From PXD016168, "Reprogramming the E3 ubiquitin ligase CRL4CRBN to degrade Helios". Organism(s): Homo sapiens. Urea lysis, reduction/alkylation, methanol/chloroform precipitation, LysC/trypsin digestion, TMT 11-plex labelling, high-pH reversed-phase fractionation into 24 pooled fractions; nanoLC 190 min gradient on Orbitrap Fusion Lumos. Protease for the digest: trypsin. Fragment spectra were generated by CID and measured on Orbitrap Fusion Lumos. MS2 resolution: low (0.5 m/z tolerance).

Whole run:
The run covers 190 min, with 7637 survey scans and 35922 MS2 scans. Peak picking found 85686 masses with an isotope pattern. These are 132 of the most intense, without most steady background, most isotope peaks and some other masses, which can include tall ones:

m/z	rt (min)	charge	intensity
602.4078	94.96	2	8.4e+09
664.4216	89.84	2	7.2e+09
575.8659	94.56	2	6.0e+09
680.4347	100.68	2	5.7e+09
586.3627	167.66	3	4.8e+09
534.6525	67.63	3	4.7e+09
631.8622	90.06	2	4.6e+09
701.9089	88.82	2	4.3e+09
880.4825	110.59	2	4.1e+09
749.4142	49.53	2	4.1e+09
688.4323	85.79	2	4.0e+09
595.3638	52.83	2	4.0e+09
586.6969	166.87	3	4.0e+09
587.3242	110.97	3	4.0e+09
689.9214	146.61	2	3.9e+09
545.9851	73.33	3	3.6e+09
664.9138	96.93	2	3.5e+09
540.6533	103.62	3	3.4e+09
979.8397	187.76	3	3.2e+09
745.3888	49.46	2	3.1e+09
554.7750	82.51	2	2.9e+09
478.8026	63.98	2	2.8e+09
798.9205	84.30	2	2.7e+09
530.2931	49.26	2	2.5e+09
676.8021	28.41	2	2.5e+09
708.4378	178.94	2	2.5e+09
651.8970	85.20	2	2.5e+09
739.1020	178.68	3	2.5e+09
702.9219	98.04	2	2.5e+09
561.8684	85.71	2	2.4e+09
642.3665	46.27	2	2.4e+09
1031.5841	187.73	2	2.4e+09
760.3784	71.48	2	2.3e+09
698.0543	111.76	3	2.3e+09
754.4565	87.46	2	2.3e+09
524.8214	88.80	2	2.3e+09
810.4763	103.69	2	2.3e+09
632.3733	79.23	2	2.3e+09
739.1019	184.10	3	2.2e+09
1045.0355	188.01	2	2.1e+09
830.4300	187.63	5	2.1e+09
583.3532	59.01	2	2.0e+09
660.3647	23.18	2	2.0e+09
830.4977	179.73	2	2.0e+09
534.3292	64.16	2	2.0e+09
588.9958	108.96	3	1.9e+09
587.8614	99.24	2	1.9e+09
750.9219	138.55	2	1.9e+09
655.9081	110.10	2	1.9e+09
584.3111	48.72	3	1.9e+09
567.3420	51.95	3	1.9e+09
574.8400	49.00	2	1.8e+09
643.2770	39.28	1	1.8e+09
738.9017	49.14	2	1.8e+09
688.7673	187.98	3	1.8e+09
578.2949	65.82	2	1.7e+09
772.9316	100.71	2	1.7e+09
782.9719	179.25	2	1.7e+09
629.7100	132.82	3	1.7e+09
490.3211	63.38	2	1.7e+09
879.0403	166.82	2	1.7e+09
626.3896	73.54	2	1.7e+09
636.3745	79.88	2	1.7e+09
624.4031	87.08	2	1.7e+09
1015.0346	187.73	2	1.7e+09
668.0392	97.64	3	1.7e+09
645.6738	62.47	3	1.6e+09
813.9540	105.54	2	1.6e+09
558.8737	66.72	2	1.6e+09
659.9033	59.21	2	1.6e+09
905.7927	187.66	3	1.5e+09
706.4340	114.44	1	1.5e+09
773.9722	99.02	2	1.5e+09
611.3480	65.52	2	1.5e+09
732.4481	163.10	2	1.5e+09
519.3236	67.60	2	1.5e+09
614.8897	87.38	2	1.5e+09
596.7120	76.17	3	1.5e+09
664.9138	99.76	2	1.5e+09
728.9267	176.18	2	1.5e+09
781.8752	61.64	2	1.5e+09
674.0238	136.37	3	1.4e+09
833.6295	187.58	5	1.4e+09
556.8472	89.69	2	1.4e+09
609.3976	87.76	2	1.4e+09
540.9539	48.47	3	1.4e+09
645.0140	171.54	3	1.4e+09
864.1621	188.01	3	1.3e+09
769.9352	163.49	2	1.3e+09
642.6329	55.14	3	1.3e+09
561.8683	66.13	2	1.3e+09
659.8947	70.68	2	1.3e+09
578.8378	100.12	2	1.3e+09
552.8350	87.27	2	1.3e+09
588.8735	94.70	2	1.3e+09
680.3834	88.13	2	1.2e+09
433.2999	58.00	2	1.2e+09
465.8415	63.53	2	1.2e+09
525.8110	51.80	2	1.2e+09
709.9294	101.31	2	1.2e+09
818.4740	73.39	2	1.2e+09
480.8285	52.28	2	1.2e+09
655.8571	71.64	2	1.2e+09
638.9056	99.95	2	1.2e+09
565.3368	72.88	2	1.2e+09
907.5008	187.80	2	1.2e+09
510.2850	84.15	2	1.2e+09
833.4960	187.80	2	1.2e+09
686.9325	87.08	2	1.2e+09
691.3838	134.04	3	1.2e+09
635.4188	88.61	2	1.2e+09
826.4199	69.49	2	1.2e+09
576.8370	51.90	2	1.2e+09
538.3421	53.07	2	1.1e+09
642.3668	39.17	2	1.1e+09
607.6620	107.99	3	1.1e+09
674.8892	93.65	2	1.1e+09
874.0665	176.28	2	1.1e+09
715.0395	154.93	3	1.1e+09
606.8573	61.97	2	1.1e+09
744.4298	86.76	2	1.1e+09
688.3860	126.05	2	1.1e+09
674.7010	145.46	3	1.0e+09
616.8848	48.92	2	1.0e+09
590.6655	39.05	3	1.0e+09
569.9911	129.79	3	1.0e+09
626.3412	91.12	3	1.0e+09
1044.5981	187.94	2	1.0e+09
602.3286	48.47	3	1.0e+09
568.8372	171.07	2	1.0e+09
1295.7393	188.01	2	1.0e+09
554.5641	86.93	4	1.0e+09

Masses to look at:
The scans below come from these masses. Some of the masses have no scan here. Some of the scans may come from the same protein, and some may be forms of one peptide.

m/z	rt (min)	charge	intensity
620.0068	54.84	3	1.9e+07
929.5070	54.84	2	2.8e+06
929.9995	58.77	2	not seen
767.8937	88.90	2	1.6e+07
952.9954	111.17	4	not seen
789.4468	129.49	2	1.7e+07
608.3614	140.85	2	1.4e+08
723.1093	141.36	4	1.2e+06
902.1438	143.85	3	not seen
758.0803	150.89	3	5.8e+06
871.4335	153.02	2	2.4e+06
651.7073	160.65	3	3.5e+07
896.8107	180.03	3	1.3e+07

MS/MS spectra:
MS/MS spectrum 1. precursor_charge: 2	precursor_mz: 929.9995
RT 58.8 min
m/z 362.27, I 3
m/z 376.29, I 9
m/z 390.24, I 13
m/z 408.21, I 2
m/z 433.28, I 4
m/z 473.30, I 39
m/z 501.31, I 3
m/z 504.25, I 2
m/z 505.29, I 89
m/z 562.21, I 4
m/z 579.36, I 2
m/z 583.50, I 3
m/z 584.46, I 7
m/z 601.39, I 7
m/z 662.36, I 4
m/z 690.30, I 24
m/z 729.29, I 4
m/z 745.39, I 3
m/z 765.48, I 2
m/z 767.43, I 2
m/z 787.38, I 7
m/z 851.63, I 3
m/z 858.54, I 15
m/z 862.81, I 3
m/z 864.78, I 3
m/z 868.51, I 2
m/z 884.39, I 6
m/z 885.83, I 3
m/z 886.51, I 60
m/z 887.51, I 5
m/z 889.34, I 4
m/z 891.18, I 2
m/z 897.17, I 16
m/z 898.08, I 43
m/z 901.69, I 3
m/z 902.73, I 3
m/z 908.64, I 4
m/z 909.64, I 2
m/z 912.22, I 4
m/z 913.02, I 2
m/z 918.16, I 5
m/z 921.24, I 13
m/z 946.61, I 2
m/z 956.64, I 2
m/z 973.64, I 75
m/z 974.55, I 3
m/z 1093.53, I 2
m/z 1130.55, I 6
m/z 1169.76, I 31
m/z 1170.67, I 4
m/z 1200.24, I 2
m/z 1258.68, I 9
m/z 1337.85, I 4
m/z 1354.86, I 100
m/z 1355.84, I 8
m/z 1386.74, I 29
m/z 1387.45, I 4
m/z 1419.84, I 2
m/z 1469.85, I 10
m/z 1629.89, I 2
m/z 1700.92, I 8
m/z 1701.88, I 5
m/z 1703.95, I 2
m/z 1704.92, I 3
Likeliest peptide: [+229.1629]-C[+57.0215]N[+0.9840]GQPVPFQQPK[+229.1629], 0.98
Peak labels: 376.29 y1 | 473.30 y2 | 601.39 y3 | 973.64 y6 | 1169.76 y8 | 1354.86 y10 | 1469.85 y11 | 390.24 b1 | 505.29 b2 | 562.21 b3 | 690.30 b4 | 787.38 b5 | 886.51 b6 | 1130.55 b8 | 1258.68 b9 | 1386.74 b10 | 583.50 y3-H2O | 584.46 y3-NH3 | 956.64 y6-NH3 | 1337.85 y10-NH3 | 868.51 b6-H2O | 362.27 a1 | 662.36 a4 | 858.54 y5-H2O or a6 | 921.24 prec-H2O(2+) | 887.51 b6 isotope | 974.55 y6 isotope | 1170.67 y8 isotope | 1355.84 y10 isotope

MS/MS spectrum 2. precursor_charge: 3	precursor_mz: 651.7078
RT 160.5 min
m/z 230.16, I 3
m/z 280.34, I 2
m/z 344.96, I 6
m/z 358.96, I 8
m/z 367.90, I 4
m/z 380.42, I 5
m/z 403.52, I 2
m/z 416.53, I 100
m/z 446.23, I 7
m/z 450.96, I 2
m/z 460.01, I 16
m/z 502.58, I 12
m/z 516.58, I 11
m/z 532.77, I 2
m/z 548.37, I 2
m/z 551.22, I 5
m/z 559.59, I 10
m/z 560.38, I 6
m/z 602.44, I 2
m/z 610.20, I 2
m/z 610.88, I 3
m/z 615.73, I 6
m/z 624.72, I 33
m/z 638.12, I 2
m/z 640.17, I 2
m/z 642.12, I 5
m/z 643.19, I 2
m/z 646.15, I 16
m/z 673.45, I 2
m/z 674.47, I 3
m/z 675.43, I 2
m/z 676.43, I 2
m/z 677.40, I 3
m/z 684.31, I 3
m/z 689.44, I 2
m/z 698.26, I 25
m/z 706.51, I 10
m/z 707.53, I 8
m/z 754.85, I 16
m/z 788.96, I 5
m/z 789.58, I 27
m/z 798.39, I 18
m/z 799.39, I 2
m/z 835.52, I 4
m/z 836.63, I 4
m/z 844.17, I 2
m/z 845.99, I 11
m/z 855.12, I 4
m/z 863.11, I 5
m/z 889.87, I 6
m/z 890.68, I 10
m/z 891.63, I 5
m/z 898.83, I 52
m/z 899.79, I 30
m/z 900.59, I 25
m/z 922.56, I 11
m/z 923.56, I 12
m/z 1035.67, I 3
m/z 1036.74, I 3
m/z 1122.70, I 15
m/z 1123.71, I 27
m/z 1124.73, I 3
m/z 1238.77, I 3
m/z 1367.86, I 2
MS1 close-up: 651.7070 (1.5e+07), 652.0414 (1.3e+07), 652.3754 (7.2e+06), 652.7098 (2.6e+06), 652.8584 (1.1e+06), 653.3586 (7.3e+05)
Likeliest peptide: [+229.1629]-K[+229.1629]EDSISEFLSLAR, 0.99
Peak labels: 446.23 y4 | 706.51 y6 | 835.52 y7 | 922.56 y8 | 1035.67 y9 | 1122.70 y10 | 358.96 b2(2+) | 416.53 b3(2+) | 460.01 b4(2+) | 516.58 b5(2+) | 624.72 b7(2+) | 698.26 b8(2+) | 754.85 b9(2+) | 798.39 b10(2+) | 344.96 y6-H2O(2+) | 788.96 b10-H2O(2+) | 559.59 y5 or a1 | 646.15 prec-H2O(3+)

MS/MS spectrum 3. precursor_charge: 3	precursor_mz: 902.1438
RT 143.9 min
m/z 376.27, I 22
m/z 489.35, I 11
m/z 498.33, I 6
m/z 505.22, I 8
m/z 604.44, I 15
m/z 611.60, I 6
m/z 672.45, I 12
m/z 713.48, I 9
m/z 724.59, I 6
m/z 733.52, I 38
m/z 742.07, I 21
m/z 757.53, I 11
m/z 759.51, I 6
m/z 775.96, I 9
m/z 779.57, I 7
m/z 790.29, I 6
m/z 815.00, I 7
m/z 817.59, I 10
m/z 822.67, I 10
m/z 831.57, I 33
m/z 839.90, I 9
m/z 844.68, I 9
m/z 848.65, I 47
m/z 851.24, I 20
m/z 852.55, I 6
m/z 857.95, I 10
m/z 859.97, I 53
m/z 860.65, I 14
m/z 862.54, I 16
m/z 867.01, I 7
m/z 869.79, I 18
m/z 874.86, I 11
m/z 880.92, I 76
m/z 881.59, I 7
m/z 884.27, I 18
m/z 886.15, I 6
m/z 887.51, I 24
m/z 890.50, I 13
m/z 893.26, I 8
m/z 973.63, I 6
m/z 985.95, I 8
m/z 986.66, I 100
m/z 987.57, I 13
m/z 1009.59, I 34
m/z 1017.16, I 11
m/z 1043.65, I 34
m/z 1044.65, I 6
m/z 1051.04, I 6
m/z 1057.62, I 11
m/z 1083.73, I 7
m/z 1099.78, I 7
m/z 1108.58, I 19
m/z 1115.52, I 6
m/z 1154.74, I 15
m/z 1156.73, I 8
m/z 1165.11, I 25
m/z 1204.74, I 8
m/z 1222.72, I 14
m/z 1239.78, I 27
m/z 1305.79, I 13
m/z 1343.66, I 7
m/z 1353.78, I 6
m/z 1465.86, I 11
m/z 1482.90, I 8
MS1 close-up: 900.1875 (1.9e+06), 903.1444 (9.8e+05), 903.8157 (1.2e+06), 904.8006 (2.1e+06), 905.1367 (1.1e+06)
Likeliest peptide: [+229.1629]-LESLSQVGPVNENVM[+15.9949]EEDLK[+229.1629], 0.99
Peak labels: 376.27 y1 | 489.35 y2 | 604.44 y3 | 733.52 y4 | 862.54 y5 | 1009.59 y6 | 505.22 y6(2+) | 1222.72 y8 | 831.57 y12(2+) | 859.97 y13(2+) | 973.63 y15(2+) | 1017.16 y16(2+) | 672.45 b4 | 759.51 b5 | 887.51 b6 | 1043.65 b8 | 1239.78 b10 | 1353.78 b11 | 1482.90 b12 | 742.07 b12(2+) | 848.65 b14(2+) | 1051.04 b17(2+) | 1165.11 b19(2+) | 1204.74 y8-H2O | 724.59 y10-H2O(2+) | 822.67 y12-H2O(2+) | 611.60 b10-H2O(2+) | 1099.78 b18-H2O(2+) | 986.66 b7 or b16(2+) | 1108.58 y7 or b18(2+) | 1465.86 y10 or b12-NH3 | 1044.65 b8 isotope

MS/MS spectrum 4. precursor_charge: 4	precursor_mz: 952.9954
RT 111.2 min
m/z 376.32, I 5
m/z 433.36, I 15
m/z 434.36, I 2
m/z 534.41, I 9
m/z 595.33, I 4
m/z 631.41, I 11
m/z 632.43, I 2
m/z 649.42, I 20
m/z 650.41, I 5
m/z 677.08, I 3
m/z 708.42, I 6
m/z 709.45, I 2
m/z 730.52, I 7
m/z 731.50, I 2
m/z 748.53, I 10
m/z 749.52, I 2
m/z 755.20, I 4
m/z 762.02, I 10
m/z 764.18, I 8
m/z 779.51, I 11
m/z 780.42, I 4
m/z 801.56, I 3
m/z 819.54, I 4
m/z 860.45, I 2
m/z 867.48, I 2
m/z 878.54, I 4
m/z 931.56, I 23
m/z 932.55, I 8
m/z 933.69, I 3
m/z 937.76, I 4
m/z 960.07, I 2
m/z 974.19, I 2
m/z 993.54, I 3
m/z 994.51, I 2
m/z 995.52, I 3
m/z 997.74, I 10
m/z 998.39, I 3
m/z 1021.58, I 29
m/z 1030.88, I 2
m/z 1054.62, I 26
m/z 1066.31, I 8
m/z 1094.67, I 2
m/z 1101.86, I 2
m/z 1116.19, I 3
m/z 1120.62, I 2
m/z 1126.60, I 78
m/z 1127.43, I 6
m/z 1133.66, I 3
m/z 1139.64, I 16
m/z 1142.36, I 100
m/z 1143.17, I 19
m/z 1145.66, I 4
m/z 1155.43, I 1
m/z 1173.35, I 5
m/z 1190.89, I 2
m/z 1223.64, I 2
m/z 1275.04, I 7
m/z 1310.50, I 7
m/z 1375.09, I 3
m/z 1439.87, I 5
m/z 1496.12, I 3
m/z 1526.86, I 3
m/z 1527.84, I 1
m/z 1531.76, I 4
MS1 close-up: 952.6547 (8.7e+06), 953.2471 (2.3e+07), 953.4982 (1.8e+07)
Likeliest peptide: [+229.1629]-EEETAAAPPVEEGEEQK[+229.1629]PPAAEELAVDTGK[+229.1629], 0.90
Peak labels: 376.32 y1 | 433.36 y2 | 534.41 y3 | 649.42 y4 | 748.53 y5 | 819.54 y6 | 1526.86 y13 | 764.18 y13(2+) | 860.45 b6 | 931.56 b7 | 1142.36 b17(2+) | 1310.50 b21(2+) | 730.52 y5-H2O | 801.56 y6-H2O | 997.74 y15-H2O(2+) | 631.41 y4-H2O or y10(2+) | 1126.60 y17-H2O(2+) or b28(3+) | 434.36 y2 isotope | 650.41 y4 isotope | 731.50 y5-H2O isotope | 749.52 y5 isotope | 1527.84 y13 isotope

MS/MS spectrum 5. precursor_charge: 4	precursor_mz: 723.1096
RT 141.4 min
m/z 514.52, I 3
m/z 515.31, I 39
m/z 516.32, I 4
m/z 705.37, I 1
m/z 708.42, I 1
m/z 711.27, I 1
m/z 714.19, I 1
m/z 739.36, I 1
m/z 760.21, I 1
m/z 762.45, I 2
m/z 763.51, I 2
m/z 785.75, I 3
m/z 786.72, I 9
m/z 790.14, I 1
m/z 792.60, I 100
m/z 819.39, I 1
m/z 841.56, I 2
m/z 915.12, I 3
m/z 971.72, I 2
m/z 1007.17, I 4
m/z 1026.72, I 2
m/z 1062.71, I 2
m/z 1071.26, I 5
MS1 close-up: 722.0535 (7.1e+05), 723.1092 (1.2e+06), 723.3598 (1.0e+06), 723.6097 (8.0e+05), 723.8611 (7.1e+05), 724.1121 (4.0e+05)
Likeliest peptide: [+229.1629]-GLDPHQALFGTSGEHFNLFSGGSER, 0.90
Peak labels: 841.56 y16(2+) | 915.12 y17(2+) | 971.72 y18(2+) | 1007.17 y19(2+) | 1071.26 y20(2+) | 792.60 y22(3+) | 515.31 b3 | 786.72 y22-H2O(3+) or y22-NH3(3+) | 516.32 b3 isotope

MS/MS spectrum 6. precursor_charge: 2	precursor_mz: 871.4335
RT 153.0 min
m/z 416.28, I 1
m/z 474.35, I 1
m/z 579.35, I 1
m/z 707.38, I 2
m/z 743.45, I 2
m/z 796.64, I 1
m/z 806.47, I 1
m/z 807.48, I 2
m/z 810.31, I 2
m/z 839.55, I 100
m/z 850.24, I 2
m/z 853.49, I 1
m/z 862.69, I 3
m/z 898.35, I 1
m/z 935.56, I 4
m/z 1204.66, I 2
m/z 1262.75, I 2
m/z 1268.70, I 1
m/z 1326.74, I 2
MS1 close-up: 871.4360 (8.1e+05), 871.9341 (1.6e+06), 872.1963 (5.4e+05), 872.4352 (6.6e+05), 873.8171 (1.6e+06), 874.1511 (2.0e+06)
Likeliest peptide: [+229.1629]-WYQVEGM[+15.9949]EWLR, 0.90
Peak labels: 474.35 y3 | 1326.74 y10 | 416.28 b1 | 579.35 b2 | 806.47 b4 | 935.56 b5 | 1268.70 b8 | 862.69 prec-H2O(2+)

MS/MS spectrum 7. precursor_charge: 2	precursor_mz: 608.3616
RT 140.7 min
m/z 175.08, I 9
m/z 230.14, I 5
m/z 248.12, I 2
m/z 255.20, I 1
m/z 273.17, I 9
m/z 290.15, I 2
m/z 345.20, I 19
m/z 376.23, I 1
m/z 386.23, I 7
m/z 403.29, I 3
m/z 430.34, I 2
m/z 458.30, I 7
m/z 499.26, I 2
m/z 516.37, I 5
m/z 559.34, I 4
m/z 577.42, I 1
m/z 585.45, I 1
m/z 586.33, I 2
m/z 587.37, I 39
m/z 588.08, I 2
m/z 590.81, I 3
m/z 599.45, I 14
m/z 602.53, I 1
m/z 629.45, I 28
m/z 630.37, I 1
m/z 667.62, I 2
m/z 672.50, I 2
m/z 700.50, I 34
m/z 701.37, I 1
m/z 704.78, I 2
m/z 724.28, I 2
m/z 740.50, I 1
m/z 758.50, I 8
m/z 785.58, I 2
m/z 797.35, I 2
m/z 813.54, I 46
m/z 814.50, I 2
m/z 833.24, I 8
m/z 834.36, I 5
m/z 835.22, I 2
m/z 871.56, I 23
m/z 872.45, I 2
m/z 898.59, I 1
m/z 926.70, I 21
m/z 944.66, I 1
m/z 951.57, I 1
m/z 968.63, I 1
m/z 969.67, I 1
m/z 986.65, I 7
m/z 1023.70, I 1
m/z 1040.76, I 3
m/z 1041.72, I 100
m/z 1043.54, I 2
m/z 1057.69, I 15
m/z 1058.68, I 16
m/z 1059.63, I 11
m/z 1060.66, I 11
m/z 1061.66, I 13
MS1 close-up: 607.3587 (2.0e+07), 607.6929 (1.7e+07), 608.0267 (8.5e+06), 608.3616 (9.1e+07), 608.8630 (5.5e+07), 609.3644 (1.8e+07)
Likeliest peptide: [+229.1629]-DLELLLDR, 0.99
Peak labels: 175.08 y1 | 290.15 y2 | 403.29 y3 | 516.37 y4 | 629.45 y5 | 758.50 y6 | 871.56 y7 | 345.20 b1 | 458.30 b2 | 587.37 b3 | 700.50 b4 | 813.54 b5 | 926.70 b6 | 1041.72 b7 | 273.17 y2-NH3 | 386.23 y3-NH3 | 430.34 a2 | 559.34 a3 | 785.58 a5 | 599.45 prec-H2O(2+) | 630.37 y5 isotope | 701.37 b4 isotope | 814.50 b5 isotope | 872.45 y7 isotope

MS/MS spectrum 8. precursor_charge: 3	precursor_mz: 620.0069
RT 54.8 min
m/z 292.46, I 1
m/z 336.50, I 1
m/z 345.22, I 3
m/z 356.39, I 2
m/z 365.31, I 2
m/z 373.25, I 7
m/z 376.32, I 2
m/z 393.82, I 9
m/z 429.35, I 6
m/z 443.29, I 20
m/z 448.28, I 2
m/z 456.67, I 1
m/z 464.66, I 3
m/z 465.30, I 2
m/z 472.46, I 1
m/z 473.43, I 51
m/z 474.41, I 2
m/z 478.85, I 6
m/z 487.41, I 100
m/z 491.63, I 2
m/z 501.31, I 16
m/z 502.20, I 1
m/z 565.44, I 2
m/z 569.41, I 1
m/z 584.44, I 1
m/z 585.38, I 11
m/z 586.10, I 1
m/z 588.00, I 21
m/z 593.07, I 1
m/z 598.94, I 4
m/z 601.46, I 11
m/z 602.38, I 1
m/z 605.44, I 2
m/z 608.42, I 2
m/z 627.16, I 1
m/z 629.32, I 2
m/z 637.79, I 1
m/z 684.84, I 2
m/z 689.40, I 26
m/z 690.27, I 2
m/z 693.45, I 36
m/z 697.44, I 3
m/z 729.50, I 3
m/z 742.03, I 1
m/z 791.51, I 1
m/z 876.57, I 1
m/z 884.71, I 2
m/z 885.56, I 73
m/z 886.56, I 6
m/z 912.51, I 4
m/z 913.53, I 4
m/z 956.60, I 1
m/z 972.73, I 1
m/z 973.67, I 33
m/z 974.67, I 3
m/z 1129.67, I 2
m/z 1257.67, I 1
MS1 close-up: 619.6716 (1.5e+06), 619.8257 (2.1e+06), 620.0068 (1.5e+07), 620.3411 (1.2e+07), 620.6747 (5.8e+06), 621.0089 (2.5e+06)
Compared with scan 1, this peptide measures about 0.99 Da lighter. Recurring here: that scan's y1, y2, y3 and y6.
Likeliest peptide: [+229.1629]-C[+57.0215]NGQPVPFQQPK[+229.1629], 0.99
Peak labels: 376.32 y1 | 473.43 y2 | 601.46 y3 | 729.50 y4 | 365.31 y4(2+) | 973.67 y6 | 487.41 y6(2+) | 585.38 y8(2+) | 689.40 b4 | 345.22 b4(2+) | 393.82 b5(2+) | 885.56 b6 | 443.29 b6(2+) | 1129.67 b8 | 1257.67 b9 | 693.45 b10(2+) | 474.41 y2 isotope | 602.38 y3 isotope | 690.27 b4 isotope | 886.56 b6 isotope | 974.67 y6 isotope

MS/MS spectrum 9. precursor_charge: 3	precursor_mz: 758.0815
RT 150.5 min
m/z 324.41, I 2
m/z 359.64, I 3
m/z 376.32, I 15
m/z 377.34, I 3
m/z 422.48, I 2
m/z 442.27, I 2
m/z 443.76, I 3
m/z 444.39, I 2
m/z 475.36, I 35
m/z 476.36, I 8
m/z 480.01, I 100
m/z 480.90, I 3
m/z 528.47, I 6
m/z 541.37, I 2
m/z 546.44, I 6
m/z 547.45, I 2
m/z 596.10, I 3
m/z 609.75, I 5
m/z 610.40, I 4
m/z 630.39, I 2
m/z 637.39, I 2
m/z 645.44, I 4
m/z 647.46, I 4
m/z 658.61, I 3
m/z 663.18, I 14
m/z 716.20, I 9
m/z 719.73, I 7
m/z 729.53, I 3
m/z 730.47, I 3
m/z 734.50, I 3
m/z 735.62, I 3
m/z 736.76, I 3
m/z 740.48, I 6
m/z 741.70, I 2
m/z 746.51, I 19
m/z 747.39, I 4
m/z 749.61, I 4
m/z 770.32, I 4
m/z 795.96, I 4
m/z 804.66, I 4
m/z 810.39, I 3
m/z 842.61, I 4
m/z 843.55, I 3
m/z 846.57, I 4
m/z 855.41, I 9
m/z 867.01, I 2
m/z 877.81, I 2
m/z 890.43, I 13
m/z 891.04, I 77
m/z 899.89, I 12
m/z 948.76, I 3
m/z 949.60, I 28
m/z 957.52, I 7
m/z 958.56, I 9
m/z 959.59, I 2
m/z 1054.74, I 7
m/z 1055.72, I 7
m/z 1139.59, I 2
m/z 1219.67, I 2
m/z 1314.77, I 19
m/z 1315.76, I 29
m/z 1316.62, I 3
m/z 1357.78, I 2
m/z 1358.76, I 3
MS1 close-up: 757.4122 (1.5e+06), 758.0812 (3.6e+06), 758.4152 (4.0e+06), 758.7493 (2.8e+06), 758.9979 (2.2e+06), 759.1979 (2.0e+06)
Likeliest peptide: [+229.1629]-RFNVPDPYPDSTLVGLPR, 0.99
Peak labels: 442.27 y4 | 541.37 y5 | 842.61 y8 | 957.52 y9 | 1054.74 y10 | 1314.77 y12 | 647.46 b3 | 746.51 b4 | 958.56 b6 | 1055.72 b7 | 1315.76 b9 | 716.20 b10(2+) | 729.53 b4-NH3 | 747.39 b4 isotope | 959.59 b6 isotope | 1316.62 b9 isotope

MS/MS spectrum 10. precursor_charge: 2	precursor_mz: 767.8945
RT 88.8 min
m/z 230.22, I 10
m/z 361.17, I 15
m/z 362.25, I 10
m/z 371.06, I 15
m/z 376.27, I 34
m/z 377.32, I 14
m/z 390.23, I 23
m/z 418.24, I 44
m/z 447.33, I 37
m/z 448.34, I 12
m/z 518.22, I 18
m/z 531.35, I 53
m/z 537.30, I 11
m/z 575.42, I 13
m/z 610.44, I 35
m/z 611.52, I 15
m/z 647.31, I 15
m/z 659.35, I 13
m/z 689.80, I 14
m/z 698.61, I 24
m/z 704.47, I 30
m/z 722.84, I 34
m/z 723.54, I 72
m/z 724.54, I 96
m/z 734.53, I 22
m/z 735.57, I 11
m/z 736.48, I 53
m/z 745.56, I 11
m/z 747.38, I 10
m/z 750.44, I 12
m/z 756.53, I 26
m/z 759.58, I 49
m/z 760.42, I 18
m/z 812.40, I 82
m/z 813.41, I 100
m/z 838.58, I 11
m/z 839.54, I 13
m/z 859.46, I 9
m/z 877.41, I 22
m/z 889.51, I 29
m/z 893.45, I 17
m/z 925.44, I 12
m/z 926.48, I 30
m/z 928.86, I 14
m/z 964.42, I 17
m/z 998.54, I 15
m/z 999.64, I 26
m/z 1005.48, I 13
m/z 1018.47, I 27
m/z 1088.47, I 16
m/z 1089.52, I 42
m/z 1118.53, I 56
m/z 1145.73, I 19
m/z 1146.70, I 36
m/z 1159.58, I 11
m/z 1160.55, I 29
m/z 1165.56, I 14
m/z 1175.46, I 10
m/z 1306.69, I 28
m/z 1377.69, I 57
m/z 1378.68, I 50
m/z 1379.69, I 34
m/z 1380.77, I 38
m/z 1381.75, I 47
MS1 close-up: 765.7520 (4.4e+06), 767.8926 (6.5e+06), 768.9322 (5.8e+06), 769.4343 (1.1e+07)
Likeliest peptide: [+229.1629]-C[+57.0215]FC[+57.0215]DLYAK[+229.1629], 0.99
Peak labels: 376.27 y1 | 447.33 y2 | 610.44 y3 | 723.54 y4 | 838.58 y5 | 998.54 y6 | 1145.73 y7 | 390.23 b1 | 537.30 b2 | 812.40 b4 | 925.44 b5 | 1088.47 b6 | 1159.58 b7 | 448.34 y2 isotope | 611.52 y3 isotope

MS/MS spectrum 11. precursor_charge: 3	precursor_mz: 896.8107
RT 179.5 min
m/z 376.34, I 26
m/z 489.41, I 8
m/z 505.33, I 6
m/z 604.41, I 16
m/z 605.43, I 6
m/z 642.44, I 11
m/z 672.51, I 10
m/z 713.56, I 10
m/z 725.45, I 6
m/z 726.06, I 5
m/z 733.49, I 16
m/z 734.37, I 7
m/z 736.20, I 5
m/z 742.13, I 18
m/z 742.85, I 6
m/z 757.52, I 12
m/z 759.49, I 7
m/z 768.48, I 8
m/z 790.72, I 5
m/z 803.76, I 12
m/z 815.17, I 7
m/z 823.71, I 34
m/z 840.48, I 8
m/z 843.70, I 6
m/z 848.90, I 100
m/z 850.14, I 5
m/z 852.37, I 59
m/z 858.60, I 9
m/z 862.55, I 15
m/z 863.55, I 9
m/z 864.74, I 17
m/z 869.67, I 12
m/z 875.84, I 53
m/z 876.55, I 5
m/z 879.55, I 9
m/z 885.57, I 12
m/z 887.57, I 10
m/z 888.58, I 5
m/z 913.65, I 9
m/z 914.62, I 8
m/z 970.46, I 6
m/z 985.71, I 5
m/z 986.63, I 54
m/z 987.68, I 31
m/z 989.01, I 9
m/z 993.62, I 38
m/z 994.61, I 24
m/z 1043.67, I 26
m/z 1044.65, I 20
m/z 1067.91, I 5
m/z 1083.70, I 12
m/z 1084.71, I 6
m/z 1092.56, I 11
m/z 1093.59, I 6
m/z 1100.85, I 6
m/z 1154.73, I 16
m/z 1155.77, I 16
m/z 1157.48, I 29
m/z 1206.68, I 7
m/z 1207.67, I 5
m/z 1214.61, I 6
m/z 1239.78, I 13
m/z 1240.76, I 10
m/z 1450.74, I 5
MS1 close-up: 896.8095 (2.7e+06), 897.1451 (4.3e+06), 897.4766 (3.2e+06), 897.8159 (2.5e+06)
Against scan 3, this peptide measures about 16.00 Da lighter. Shared peaks include scan 3's b10, b12(2+), b14(2+), y1, y2, y3, y4 and y5. Shifted by that mass, divided by the ion's charge: scan 3's b19(2+) to 1157.48, y6 to 993.62, y8 to 1206.68, y12(2+) to 823.71, y13(2+) to 852.37.
Likeliest peptide: [+229.1629]-LESLSQVGPVNENVMEEDLK[+229.1629], 0.99
Peak labels: 376.34 y1 | 489.41 y2 | 604.41 y3 | 733.49 y4 | 862.55 y5 | 993.62 y6 | 1092.56 y7 | 1206.68 y8 | 725.45 y10(2+) | 823.71 y12(2+) | 852.37 y13(2+) | 672.51 b4 | 759.49 b5 | 887.57 b6 | 986.63 b7 | 1043.67 b8 | 1239.78 b10 | 742.13 b12(2+) | 848.90 b14(2+) | 1157.48 b19(2+) | 605.43 y3 isotope | 734.37 y4 isotope | 863.55 y5 isotope | 888.58 b6 isotope | 987.68 b7 isotope | 994.61 y6 isotope | 1044.65 b8 isotope | 1093.59 y7 isotope | 1207.67 y8 isotope | 1240.76 b10 isotope

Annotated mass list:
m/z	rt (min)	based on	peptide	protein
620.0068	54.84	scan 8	[+229.1629]-C[+57.0215]NGQPVPFQQPK[+229.1629]	HELLS
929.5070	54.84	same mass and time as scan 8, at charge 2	[+229.1629]-C[+57.0215]NGQPVPFQQPK[+229.1629]	HELLS
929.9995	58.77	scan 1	[+229.1629]-C[+57.0215]N[+0.9840]GQPVPFQQPK[+229.1629]	HELLS
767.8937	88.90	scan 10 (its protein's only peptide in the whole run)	[+229.1629]-C[+57.0215]FC[+57.0215]DLYAK[+229.1629]	FHL2 (rests on one peptide)
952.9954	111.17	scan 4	[+229.1629]-EEETAAAPPVEEGEEQK[+229.1629]PPAAEELAVDTGK[+229.1629]	NCOR2
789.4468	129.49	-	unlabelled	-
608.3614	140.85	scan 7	[+229.1629]-DLELLLDR	HELLS (or a close relative)
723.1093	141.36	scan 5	[+229.1629]-GLDPHQALFGTSGEHFNLFSGGSER	GPATCH1
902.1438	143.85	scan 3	[+229.1629]-LESLSQVGPVNENVM[+15.9949]EEDLK[+229.1629]	ZNF638
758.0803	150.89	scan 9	[+229.1629]-RFNVPDPYPDSTLVGLPR	GPATCH1
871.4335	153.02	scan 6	[+229.1629]-WYQVEGM[+15.9949]EWLR	HELLS
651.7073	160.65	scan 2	[+229.1629]-K[+229.1629]EDSISEFLSLAR	GPATCH1
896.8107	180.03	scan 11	[+229.1629]-LESLSQVGPVNENVMEEDLK[+229.1629]	ZNF638

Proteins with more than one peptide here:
- Scans 1, 6, 7 and 8: 3 peptides of Lymphoid-specific helicase (HELLS, Q9NRZ9). These scans cover residues 205-216, 225-235 and 796-803 of its 838 residues. 1 of the peptides could also come from a close relative.
- Scans 2, 5 and 9: 3 peptides of G patch domain-containing protein 1 (GPATCH1, Q9BRR8). These scans cover residues 240-264, 622-639 and 692-704 of its 931 residues.